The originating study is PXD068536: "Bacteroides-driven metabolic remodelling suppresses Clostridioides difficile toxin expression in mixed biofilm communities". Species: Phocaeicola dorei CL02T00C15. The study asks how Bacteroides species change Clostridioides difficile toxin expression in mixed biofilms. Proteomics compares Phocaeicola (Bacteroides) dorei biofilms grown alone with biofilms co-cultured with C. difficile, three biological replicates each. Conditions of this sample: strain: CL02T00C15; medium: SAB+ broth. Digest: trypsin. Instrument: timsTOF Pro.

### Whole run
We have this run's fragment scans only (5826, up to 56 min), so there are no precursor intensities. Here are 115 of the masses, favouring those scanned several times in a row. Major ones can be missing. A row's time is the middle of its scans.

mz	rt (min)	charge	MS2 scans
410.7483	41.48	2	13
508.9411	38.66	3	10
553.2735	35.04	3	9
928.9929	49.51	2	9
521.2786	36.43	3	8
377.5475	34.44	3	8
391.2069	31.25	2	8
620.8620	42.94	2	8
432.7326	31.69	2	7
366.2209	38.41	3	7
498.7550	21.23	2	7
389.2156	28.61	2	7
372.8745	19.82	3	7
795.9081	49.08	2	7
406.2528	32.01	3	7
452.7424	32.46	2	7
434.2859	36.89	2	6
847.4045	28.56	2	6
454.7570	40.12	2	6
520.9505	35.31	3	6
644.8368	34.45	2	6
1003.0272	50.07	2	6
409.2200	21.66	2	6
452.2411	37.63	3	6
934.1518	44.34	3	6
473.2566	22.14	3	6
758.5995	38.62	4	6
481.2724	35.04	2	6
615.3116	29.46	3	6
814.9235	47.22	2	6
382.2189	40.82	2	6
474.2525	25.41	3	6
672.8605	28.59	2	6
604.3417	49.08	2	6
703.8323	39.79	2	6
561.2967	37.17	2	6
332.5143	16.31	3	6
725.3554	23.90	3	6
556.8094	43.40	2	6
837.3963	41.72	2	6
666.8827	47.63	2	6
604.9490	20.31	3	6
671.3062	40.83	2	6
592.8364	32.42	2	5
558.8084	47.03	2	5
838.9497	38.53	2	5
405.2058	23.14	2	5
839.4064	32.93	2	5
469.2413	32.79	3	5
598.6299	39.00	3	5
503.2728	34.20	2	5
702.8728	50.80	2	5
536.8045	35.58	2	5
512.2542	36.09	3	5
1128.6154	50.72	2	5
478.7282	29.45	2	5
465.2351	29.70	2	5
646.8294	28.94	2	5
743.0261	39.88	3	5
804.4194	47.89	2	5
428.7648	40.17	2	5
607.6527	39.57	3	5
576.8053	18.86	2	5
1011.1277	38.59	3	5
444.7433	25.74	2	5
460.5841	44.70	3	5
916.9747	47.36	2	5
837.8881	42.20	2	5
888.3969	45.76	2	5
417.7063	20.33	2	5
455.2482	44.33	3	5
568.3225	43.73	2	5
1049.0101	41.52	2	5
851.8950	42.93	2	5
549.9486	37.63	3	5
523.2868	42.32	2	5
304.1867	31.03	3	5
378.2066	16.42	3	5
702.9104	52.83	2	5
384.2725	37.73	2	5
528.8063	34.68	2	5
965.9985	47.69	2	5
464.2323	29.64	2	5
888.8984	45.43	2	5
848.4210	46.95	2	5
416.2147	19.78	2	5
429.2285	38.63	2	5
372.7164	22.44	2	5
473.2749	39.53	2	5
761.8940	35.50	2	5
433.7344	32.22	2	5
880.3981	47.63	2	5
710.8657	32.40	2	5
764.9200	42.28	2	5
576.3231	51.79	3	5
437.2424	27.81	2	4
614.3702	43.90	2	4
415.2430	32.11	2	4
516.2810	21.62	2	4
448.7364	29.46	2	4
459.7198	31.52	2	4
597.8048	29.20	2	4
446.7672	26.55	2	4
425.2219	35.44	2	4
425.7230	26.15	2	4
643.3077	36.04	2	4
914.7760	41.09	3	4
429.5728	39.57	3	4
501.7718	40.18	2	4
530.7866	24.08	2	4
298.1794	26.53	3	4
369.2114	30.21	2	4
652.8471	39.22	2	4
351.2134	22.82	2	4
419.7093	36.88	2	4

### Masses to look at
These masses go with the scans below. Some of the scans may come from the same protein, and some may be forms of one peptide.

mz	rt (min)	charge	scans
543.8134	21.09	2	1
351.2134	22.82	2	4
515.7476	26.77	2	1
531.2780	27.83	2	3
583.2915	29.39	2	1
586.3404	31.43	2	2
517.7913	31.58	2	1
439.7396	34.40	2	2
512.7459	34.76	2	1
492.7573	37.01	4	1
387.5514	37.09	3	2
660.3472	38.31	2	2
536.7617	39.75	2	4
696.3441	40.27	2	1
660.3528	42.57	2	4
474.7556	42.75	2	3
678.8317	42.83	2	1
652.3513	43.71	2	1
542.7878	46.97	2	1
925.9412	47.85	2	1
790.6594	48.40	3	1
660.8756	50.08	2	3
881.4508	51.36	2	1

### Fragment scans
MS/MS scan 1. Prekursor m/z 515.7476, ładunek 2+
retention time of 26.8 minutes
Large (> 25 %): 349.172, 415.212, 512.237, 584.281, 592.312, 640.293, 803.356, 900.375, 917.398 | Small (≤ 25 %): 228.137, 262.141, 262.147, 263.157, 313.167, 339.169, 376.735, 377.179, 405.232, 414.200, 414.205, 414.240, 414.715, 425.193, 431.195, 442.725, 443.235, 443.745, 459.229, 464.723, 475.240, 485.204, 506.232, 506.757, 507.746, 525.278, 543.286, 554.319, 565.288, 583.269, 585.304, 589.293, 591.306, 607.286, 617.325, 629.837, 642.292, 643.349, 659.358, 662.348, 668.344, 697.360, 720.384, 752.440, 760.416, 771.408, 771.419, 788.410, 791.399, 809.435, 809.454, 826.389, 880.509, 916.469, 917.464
What it could be:
* INYGAYSDK [99%]
Protein: HIT domain-containing protein (CE91St7_41220, A0A076INP5)
Ion assignments: y6 (640.293), y7 (803.356), y8 (917.398), y4 (512.237), y8-NH3 (900.375), y3 (349.172), y5 (583.269), y2 (262.141), b2 (228.137), b4-NH3 (431.195)

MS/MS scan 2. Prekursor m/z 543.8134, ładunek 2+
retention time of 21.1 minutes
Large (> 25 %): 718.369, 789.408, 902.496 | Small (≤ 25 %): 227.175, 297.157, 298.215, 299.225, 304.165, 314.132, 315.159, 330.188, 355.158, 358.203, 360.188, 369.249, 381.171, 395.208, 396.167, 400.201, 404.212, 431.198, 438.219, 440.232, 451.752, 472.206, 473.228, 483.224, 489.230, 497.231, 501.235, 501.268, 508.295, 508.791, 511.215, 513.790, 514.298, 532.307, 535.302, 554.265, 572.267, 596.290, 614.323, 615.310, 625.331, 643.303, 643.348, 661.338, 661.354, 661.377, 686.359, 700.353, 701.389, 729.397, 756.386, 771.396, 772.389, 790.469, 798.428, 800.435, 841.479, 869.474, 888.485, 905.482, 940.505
What it could be:
* ALIAGEKDAAK [99%]
Protein: Tetratricopeptide repeat protein (DWW04_04920, A0A0K2HKE3)
Ion assignments: y8 (789.408), y7 (718.369), y9 (902.496), y8++ (395.208), y9++ (451.752), y5 (532.307), y4 (404.212), y7-H2O (700.353), b3 (298.215), b9 (869.474), y10++ (508.295), b8 (798.428), b4 (369.249), y8-H2O (771.396), y6 (661.354), a9 (841.479), int LI (227.175), parent-NH3++ (535.302), y6-H2O (643.348), y5-H2O (514.298), y8-NH3 (772.389), b10 (940.505)

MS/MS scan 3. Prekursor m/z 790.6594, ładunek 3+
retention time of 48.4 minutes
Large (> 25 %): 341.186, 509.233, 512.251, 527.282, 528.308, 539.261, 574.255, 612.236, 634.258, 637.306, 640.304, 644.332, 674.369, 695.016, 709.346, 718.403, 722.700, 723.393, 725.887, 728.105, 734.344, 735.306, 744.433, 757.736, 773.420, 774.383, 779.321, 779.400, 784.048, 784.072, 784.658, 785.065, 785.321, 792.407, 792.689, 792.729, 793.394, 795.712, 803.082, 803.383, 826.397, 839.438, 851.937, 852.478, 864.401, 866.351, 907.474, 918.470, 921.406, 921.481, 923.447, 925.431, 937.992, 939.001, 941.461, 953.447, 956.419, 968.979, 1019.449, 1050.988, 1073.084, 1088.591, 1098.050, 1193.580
What it could be:
* AHDYFTMGGQDMNEAYNMFK [90%]
Protein: Tetratricopeptide repeat protein (DWW04_04920, A0A0K2HKE3)
Ion assignments: b7 (866.351), y4 (539.261), b11++ (612.236), b5 (634.258), b6 (735.306), y9++ (574.255), parent-H2O+++ (784.658)

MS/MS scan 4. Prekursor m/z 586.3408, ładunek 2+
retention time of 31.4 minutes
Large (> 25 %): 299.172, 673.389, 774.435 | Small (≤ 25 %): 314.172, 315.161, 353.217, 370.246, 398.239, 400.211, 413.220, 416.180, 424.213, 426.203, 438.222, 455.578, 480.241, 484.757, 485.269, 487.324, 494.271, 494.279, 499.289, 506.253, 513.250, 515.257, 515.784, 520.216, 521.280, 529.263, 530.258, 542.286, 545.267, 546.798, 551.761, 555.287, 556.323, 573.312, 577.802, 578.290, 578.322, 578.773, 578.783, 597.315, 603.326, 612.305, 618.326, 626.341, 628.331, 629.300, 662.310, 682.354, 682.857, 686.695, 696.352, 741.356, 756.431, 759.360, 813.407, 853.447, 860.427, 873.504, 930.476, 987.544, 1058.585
What it could be:
* IANVTGEQIVK [99%]
Protein: L-asparaginase 2 (ansB, A0A5C6LLM2)
Ion assignments: y7 (774.435), y6 (673.389), b3 (299.172), y9 (987.544), y8 (873.504), a4 (370.246), y10 (1058.585), b4 (398.239), b5 (499.289), y10-NH3++ (521.280), y9-H2O++ (485.269), y9++ (494.279), b8 (813.407), y7-H2O (756.431), y4 (487.324), int TGEQ (416.180)

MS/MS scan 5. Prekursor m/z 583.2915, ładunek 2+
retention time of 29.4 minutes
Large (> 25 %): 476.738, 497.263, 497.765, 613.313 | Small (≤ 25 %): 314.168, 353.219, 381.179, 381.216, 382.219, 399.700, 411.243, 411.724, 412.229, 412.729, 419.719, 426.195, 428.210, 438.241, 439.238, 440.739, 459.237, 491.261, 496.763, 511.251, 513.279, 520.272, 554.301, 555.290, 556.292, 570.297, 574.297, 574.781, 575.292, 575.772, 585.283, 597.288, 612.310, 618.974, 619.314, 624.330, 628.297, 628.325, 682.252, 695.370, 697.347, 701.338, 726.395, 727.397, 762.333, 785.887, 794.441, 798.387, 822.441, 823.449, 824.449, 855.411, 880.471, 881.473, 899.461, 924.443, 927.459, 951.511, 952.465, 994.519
What it could be:
* ENGAVASINYK [90%]
Protein: Uncharacterized protein (GKD17_14090, A0A858XPE7)
Ion assignments: y6 (695.370), y7 (794.441), parent-H2O++ (574.297), y4-NH3 (520.272), parent-NH3++ (574.781), y5 (624.330)

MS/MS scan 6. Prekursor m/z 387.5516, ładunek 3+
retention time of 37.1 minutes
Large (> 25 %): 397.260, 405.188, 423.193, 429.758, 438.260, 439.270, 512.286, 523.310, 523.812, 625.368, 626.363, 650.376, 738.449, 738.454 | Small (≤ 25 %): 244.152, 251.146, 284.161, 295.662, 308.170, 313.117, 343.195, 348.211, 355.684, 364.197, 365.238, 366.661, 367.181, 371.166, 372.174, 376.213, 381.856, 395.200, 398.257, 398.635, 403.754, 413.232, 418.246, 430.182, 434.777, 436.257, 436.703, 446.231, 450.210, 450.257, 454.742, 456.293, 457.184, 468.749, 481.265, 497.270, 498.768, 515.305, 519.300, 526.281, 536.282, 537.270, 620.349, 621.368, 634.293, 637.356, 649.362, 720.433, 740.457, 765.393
What it could be: unidentified

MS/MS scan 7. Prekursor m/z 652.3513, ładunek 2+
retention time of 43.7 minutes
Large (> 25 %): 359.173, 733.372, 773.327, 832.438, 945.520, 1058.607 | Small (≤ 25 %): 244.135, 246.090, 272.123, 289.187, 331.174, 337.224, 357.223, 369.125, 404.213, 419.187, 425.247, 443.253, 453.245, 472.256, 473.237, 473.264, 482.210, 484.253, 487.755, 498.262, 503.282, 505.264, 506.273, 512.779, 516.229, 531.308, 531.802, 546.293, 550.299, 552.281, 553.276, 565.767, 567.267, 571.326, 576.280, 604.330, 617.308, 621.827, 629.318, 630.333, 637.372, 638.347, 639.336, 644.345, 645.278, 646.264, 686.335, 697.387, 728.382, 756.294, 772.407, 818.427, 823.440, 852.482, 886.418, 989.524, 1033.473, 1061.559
What it could be:
* NMLIVETVDAAK [99%]
Protein: Uncharacterized protein (GKD17_14090, A0A858XPE7)
Ion assignments: y8 (832.438), y9 (945.520), b3 (359.173), y7 (733.372), y10 (1058.607), y6 (604.330), y4 (404.213), b2 (246.090), y9++ (473.264), b4 (472.256), y5 (503.282), b5 (571.326), y3 (289.187)

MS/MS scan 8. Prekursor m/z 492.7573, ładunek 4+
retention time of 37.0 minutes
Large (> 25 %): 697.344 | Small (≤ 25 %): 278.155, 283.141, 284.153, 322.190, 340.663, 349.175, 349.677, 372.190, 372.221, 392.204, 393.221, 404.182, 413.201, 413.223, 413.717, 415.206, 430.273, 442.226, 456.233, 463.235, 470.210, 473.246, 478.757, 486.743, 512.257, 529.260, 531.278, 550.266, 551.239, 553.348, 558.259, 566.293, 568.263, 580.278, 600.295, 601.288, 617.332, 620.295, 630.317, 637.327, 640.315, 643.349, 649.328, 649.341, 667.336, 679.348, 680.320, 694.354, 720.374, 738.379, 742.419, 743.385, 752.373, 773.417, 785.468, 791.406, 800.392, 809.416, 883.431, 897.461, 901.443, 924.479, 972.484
What it could be:
* YAVSHLETAVSLPANHMK [99%]
Protein: Uncharacterized protein (CE91St7_10100, A0AA37P130)
Ion assignments: y6 (697.344), y5 (600.295), y4 (529.260), y15-NH3++ (809.416), int PANHM (551.239), b9 (972.484), y6-NH3 (680.320), y6-NH3++ (340.663), b8-H2O++ (442.226), b7 (800.392), y2 (278.155), b8-H2O (883.431), y6++ (349.175), int PAN (283.141), b9++ (486.743), y12-H2O++ (640.315), b8 (901.443), b5 (558.259), y3 (415.206), y8 (897.461), y12++ (649.328), b14++ (720.374)

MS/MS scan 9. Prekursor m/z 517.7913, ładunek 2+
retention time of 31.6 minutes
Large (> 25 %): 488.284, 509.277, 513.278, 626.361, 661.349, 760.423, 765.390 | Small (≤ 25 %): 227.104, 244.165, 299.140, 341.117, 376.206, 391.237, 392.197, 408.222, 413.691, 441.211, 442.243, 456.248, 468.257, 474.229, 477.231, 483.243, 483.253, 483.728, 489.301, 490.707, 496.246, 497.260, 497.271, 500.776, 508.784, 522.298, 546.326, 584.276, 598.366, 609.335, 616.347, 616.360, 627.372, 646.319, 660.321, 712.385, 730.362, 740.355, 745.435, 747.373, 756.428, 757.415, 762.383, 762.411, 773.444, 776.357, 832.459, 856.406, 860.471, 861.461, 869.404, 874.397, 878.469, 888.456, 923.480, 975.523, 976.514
What it could be:
* RINELFSR [99%]
Protein: L-asparaginase 2 (ansB, A0A5C6LLM2)
Ion assignments: parent-NH3++ (509.277), b5 (626.361), b4 (513.278), y6 (765.390), parent-H2O++ (508.784), y4 (522.298), y7 (878.469), b6 (773.444), a5 (598.366), y3-NH3 (392.197), b7 (860.471), a6 (745.435), b5-NH3 (609.335), y7-NH3 (861.461), b4-NH3 (496.246), y6-H2O (747.373), int ELFS (477.231)
Likely co-fragmented peptide: IYVDGGATLK, 2+, precursor 518.79. Ions: y5 (489.301), y6 (546.326), y7 (661.349), y8 (760.423), y9 (923.480)

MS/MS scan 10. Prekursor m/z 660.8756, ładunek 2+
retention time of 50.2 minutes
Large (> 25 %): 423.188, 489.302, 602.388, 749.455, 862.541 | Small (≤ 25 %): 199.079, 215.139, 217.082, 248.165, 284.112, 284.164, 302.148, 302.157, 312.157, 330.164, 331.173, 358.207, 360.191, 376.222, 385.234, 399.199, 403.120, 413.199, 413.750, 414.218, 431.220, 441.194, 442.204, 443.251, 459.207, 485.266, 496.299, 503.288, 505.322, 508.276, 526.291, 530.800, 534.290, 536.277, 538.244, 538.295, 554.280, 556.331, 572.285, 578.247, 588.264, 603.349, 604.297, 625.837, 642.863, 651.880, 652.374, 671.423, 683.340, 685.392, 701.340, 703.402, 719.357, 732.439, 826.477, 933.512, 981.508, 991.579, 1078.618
What it could be:
* ELSEIFLLQTK [99%]
Protein: Ribosome-binding factor A (rbfA, A0A076IZE7)
Ion assignments: y6 (749.455), y5 (602.388), y7 (862.541), y4 (489.302), b4-H2O (441.194), b4 (459.207), y9 (1078.618), a2 (215.139), y3 (376.222), y8 (991.579), b3-H2O (312.157), parent-H2O++ (651.880), b5-H2O (554.280), int SE (217.082), y3-H2O (358.207), b6-H2O (701.340), int LSEI (443.251), y8++ (496.299), b5 (572.285), y9-H2O++ (530.800), b3 (330.164), int EIFL (503.288), y6-NH3 (732.439), y2 (248.165), parent-NH3++ (652.374), b6 (719.357)

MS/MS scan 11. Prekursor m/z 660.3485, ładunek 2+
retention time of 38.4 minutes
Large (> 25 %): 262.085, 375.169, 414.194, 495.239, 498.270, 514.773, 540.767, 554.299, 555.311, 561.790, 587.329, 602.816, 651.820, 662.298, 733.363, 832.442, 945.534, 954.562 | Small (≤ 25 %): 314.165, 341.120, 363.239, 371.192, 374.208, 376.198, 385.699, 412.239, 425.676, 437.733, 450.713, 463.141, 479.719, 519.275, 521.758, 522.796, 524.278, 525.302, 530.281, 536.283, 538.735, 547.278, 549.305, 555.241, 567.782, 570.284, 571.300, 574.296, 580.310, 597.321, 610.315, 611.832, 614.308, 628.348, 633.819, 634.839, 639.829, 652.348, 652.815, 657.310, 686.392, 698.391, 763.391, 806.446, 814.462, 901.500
Compared with scan 7, this peptide measures about 15.99 Da heavier. Recurring here: scan 7's y7, y8 and y9. Moved by the same mass: that scan's b2 to 262.085, b3 to 375.169, b5 to 587.329.
What it could be:
* NM(ox)LIVETVDAAK [90%]
Protein: Uncharacterized protein (GKD17_14090, A0A858XPE7)
Ion assignments: y8 (832.442), y7 (733.363), b2 (262.085), y9 (945.534), b3 (375.169), b5 (587.329), parent-CH4SO++ (628.348)

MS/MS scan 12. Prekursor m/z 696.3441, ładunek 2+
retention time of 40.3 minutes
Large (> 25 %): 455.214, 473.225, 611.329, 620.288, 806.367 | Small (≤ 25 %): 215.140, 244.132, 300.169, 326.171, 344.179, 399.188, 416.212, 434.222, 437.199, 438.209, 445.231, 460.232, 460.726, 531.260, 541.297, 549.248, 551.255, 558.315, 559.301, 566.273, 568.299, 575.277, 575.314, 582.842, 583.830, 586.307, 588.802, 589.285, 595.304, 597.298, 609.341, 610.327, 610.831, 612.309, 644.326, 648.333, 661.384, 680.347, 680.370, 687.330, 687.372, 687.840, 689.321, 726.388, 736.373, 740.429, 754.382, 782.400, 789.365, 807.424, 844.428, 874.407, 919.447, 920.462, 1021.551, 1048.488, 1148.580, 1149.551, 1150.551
What it could be:
* EITEIWADGTEK [99%]
Protein: Uncharacterized protein (CE91St7_10100, A0AA37P130)
Ion assignments: y7 (806.367), y6 (620.288), b4-H2O (455.214), b4 (473.225), y5 (549.248), b5-H2O (568.299), b5 (586.307), b3-H2O (326.171), y8 (919.447), b3 (344.179), y10++ (575.277), y10 isotope (1150.551), y10-H2O++ (566.273), y10 (1149.551), y4 (434.222), parent-H2O++ (687.330), y9 (1048.488), a4 (445.231), y8++ (460.232), a2 (215.140), int IW (300.169), a5 (558.315), y4-H2O (416.212), b6-H2O (754.382)

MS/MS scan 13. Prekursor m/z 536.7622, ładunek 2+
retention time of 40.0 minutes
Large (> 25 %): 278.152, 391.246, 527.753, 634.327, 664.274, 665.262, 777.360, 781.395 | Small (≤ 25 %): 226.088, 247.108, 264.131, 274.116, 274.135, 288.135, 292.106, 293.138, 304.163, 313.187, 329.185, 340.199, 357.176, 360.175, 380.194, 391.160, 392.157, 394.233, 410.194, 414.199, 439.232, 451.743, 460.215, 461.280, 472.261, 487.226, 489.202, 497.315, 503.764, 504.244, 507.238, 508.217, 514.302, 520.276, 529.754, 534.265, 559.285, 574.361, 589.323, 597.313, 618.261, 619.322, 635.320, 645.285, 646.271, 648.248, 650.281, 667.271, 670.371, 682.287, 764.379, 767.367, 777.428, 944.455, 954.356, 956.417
What it could be:
* QYFNELMK [99%]
Protein: Tetratricopeptide repeat protein (DWW04_04920, A0A0K2HKE3)
Ion assignments: parent-H2O++ (527.753), y5 (634.327), b6-H2O (777.360), y6 (781.395), b5-NH3 (665.262), y2 (278.152), b5-H2O (664.274), int FNEL (504.244), int FNE (391.160), a2 (264.131), int NEL (357.176), b2-H2O (274.116), y7 (944.455), y4 (520.276), y6-NH3 (764.379), b5 (682.287)

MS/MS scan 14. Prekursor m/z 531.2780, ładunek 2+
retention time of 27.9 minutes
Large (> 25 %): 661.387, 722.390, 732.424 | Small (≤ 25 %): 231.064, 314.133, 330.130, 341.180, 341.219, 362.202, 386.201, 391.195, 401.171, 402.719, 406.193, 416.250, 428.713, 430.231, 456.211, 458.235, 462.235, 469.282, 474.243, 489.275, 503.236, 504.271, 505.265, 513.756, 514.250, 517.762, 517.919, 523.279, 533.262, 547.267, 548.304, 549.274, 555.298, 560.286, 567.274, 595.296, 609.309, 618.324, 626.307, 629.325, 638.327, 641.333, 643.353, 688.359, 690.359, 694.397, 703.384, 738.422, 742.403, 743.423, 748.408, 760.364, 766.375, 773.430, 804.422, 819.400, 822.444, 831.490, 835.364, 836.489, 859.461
What it could be:
* DDVAINSVTK [90%]
Protein: DUF5024 domain-containing protein (QNN11_15175, A0AA95KSM5)
Ion assignments: y7 (732.424), y6 (661.387), y8 (831.490), b3 (330.130), y5 (548.304), y8++ (416.250), b2 (231.064), b4 (401.171), b5 (514.250), int AINS (386.201)

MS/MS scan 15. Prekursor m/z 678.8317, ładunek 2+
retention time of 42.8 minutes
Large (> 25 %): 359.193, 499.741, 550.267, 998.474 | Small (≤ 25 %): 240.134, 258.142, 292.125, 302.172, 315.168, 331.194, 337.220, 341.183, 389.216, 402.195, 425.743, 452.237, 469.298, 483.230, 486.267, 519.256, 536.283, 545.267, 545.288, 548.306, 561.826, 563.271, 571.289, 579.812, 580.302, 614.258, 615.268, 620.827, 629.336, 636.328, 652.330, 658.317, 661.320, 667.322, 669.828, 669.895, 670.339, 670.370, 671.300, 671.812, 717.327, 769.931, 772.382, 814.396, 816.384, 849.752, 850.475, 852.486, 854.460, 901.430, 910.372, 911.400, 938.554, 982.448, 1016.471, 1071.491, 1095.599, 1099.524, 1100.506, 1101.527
What it could be:
* GTVTPSFMFNQK [99%]
Protein: Uncharacterized protein (CE91St7_10100, A0AA37P130)
Ion assignments: y8 (998.474), y9++ (550.267), b4 (359.193), y8++ (499.741), parent-H2O++ (669.828), b4-H2O (341.183), y7 (901.430), y3 (389.216), y4 (536.283), y6 (814.396), y5 (667.322), b3 (258.142), b3-H2O (240.134), y4-NH3 (519.256), y9 (1099.524), int TVT (302.172)

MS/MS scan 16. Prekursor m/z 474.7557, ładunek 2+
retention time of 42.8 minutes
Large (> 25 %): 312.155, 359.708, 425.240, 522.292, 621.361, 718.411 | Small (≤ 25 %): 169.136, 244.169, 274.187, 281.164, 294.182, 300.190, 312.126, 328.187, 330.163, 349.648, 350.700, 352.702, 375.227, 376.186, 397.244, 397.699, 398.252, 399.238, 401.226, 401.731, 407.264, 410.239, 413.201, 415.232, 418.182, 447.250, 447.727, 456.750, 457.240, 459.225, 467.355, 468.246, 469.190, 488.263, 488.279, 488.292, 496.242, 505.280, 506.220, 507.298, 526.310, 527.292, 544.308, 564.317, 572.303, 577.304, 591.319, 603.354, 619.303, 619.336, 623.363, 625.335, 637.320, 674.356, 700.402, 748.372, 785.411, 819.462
What it could be:
* ETPVDLFK [99%]
Protein: Uncharacterized protein (CE91St7_10100, A0AA37P130)
Ion assignments: y6 (718.411), int PVD (312.155), y5 (621.361), y4 (522.292), y6++ (359.708), int PVDL (425.240), y2 (294.182), y3 (407.264), int VDL (328.187), int TPVD (413.201), int DLF (376.186), y6-H2O (700.402), y6-H2O++ (350.700), y7-H2O++ (401.226), y5-H2O (603.354), b6-H2O (637.320), y7 (819.462), y7++ (410.239)

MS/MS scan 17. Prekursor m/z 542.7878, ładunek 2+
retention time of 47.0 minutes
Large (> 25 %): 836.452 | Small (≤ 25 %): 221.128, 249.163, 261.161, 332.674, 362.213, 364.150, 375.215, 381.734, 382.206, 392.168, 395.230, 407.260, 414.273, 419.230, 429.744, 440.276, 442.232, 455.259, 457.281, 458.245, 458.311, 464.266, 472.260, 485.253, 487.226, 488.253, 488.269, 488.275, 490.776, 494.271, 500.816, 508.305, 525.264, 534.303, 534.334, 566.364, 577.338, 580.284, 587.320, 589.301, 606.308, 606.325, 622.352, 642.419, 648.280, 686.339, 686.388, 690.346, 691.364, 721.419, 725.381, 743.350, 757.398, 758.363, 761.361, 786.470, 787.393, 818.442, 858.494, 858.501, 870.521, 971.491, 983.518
What it could be:
* TFDVNLFTK [99%]
Protein: Large ribosomal subunit protein bL28 (rpmB, A0A076J908)
Ion assignments: y7 (836.452), y6 (721.419), y5 (622.352), a2 (221.128), y3 (395.230), b3 (364.150), int DVNL (442.232), b6 (690.346), y7-H2O (818.442), y4 (508.305), y8 (983.518), int LF (261.161)

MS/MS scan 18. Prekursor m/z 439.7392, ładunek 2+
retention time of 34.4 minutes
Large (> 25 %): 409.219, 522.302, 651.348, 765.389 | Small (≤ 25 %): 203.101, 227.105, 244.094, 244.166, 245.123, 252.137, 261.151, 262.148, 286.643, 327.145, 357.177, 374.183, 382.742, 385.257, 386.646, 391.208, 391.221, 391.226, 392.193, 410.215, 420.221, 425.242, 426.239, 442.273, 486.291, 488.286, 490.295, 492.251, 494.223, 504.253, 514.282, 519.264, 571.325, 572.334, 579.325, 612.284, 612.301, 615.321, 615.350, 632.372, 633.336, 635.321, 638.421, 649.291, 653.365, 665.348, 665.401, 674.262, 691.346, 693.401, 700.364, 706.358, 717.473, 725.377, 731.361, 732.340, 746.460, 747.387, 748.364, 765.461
Compared with scan 9, this peptide measures about 156.10 Da lighter. Shared peaks include scan 9's y4 and y6. Shifted by that mass: that scan's b4 to 357.177 (b3 here).
What it could be:
* INELFSR [99%]
Protein: L-asparaginase 2 (ansB, A0A5C6LLM2)
Ion assignments: y6 (765.389), y5 (651.348), y3 (409.219), y4 (522.302), y6-NH3 (748.364), y5-H2O (633.336), y3-H2O (391.208), y3-NH3 (392.193), y2 (262.148), y2-NH3 (245.123), b3 (357.177), int NE (244.094)

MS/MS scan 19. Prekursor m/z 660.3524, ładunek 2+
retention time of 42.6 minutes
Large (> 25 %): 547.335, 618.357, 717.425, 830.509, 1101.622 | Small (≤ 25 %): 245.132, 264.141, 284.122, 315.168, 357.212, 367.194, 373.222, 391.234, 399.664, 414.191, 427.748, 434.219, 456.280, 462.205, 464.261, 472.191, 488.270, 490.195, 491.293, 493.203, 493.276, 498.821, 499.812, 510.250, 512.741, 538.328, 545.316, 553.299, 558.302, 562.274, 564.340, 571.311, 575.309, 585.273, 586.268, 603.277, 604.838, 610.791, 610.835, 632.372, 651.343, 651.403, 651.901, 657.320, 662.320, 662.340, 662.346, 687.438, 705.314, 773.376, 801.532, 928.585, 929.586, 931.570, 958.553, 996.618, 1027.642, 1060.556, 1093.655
What it could be:
* SMN(deam)GVLVSVSAVR [85%]
* something unlisted [15%]
Protein: Ribosome-binding factor A (rbfA, A0A076IZE7)
Ion assignments: y6 (618.357), y7 (717.425), y8 (830.509), y11 (1101.622), y9 (929.586), parent-H2O++ (651.343), b6 (603.277), b6-H2O (585.273), b5 (490.195), b5-H2O (472.191), a5 (462.205), int VSAV (357.212)

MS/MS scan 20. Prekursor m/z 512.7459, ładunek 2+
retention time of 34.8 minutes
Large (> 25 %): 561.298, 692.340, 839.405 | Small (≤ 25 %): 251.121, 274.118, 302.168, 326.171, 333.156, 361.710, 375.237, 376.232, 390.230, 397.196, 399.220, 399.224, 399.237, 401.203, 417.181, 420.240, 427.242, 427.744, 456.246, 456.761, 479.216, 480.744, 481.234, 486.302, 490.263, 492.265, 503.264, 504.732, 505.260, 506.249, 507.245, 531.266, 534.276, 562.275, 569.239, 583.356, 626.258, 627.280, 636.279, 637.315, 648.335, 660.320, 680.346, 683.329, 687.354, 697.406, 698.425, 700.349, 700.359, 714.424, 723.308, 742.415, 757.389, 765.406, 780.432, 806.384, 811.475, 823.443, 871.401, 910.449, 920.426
What it could be:
* NAFMADVTR [99%]
Protein: HIT domain-containing protein (CE91St7_41220, A0A076INP5)
Ion assignments: y6 (692.340), y5 (561.298), y7 (839.405), y4 (490.263), y3 (375.237), b3 (333.156), y8 (910.449), int MADV (417.181)

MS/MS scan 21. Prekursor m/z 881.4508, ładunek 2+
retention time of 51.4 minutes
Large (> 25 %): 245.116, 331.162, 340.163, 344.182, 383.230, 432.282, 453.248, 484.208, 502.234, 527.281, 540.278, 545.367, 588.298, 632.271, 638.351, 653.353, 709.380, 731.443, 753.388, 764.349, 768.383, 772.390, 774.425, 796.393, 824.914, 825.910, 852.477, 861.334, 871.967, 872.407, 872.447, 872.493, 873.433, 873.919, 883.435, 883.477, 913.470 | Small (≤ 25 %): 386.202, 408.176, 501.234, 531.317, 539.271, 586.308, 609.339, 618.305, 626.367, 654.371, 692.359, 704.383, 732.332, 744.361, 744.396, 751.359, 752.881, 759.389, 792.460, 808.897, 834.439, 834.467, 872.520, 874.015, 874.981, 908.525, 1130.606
What it could be:
* IGSQDMNDAVWLTLAK [99%]
Protein: L-asparaginase 2 (ansB, A0A5C6LLM2)
Ion assignments: y4 (432.282), y6 (731.443), y5 (545.367), parent-H2O++ (872.447), b6 (632.271), b8 (861.334), b5-NH3 (484.208), y15++ (824.914), y14++ (796.393), b5 (501.234), b4 (386.202), y10 (1130.606), y13-NH3++ (744.361), y13++ (752.881)

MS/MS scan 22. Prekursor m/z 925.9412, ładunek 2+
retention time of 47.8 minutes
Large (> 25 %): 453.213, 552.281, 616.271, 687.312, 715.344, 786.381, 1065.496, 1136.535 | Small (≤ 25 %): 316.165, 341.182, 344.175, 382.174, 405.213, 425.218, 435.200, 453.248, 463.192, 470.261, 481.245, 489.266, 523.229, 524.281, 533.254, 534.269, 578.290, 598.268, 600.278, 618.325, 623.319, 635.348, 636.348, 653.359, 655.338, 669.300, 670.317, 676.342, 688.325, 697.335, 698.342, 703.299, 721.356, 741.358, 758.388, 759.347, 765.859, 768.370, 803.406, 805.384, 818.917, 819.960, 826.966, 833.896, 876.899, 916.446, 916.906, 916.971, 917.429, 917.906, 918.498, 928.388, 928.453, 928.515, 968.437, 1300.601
What it could be:
* VSFFAYAPYESNVSGGR [99%]
Protein: Uncharacterized protein (CE91St7_10100, A0AA37P130)
Ion assignments: y10 (1065.496), b7 (786.381), int SFFA (453.213), y11 (1136.535), b6 (715.344), b5 (552.281), a7 (758.388), a4 (453.248), y7 (676.342), b7-H2O (768.370), b4 (481.245), b5-H2O (534.269), parent-NH3++ (917.429), b3-H2O (316.165), b6-H2O (697.335), y10++ (533.254), int SFF (382.174), y14++ (759.347), y8 (805.384), y9 (968.437)

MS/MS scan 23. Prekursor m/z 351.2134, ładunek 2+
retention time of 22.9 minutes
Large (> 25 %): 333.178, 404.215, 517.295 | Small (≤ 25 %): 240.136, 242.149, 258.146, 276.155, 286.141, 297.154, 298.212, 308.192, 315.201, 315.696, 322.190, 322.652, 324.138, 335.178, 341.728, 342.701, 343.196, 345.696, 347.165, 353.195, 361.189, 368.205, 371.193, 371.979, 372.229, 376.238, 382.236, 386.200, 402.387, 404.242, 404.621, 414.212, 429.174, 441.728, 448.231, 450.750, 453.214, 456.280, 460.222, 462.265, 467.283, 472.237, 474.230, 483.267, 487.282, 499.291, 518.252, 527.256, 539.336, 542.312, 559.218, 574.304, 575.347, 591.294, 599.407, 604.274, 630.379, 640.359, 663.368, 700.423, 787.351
Against scan 2, the neutral mass is about 385.20 Da lighter. Shared peaks include scan 2's b3. Shifted by that mass, divided by the ion's charge: scan 2's y6 to 276.155 (y2 here), y7 to 333.178 (y3 here), y8 to 404.215 (y4 here), y9 to 517.295 (y5 here), y10++ to 315.696 (y6++ here).
What it could be:
* ALIAGEK [95%]
Protein: Tetratricopeptide repeat protein (DWW04_04920, A0A0K2HKE3)
Ion assignments: y5 (517.295), y4 (404.215), y3 (333.178), y6 (630.379), int IAGE (371.193), y2-H2O (258.146), y5-H2O (499.291), int IAG (242.149), parent-NH3++ (342.701), b3 (298.212), y2 (276.155), y4-H2O (386.200), y6++ (315.696)

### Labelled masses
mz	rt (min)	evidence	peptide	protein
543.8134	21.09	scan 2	ALIAGEKDAAK	Tetratricopeptide repeat protein (A0A0K2HKE3)
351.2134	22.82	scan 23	ALIAGEK	Tetratricopeptide repeat protein (A0A0K2HKE3)
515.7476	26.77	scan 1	INYGAYSDK	HIT domain-containing protein (A0A076INP5)
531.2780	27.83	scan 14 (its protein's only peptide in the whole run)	DDVAINSVTK	DUF5024 domain-containing protein (A0AA95KSM5) (rests on one peptide)
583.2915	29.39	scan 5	ENGAVASINYK	Uncharacterized protein (A0A858XPE7)
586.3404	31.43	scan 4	IANVTGEQIVK	ansB
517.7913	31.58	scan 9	RINELFSR	ansB
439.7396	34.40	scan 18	INELFSR	ansB
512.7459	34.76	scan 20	NAFMADVTR	HIT domain-containing protein (A0A076INP5)
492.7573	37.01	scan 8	YAVSHLETAVSLPANHMK	Uncharacterized protein (A0AA37P130)
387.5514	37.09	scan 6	unlabelled	-
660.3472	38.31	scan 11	NM(ox)LIVETVDAAK	Uncharacterized protein (A0A858XPE7)
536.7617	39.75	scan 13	QYFNELMK	Tetratricopeptide repeat protein (A0A0K2HKE3)
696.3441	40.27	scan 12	EITEIWADGTEK	Uncharacterized protein (A0AA37P130)
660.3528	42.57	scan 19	SMN(deam)GVLVSVSAVR	rbfA
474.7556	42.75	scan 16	ETPVDLFK	Uncharacterized protein (A0AA37P130)
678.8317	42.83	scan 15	GTVTPSFMFNQK	Uncharacterized protein (A0AA37P130)
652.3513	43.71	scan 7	NMLIVETVDAAK	Uncharacterized protein (A0A858XPE7)
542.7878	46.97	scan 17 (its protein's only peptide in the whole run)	TFDVNLFTK	rpmB (rests on one peptide)
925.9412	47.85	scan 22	VSFFAYAPYESNVSGGR	Uncharacterized protein (A0AA37P130)
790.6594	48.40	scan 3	AHDYFTMGGQDMNEAYNMFK	Tetratricopeptide repeat protein (A0A0K2HKE3)
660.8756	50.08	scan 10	ELSEIFLLQTK	rbfA
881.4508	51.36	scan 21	IGSQDMNDAVWLTLAK	ansB

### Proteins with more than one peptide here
- Scans 1 and 20: 2 peptides of HIT domain-containing protein (CE91St7_41220, A0A076INP5). These scans cover residues 64-72 and 86-94 of its 141 residues.
- Scans 2, 3, 13 and 23: 4 peptides of Tetratricopeptide repeat protein (DWW04_04920, A0A0K2HKE3). These scans cover residues 87-97, 100-107 and 137-156 of its 451 residues.
- Scans 4, 9, 18 and 21: 4 peptides of L-asparaginase 2 (ansB, A0A5C6LLM2). These scans cover residues 69-103 of its 352 residues.
- Scans 5, 7 and 11: 2 peptides of Uncharacterized protein (GKD17_14090, A0A858XPE7). These scans cover residues 23-34 and 73-83 of its 146 residues.
- Scans 8, 12, 15, 16 and 22: 5 peptides of Uncharacterized protein (CE91St7_10100, A0AA37P130). These scans cover residues 83-94, 120-136, 279-290, 303-310 and 362-379 of its 415 residues.
- Scans 10 and 19: 2 peptides of Ribosome-binding factor A (rbfA, A0A076IZE7). These scans cover residues 16-39 of its 111 residues.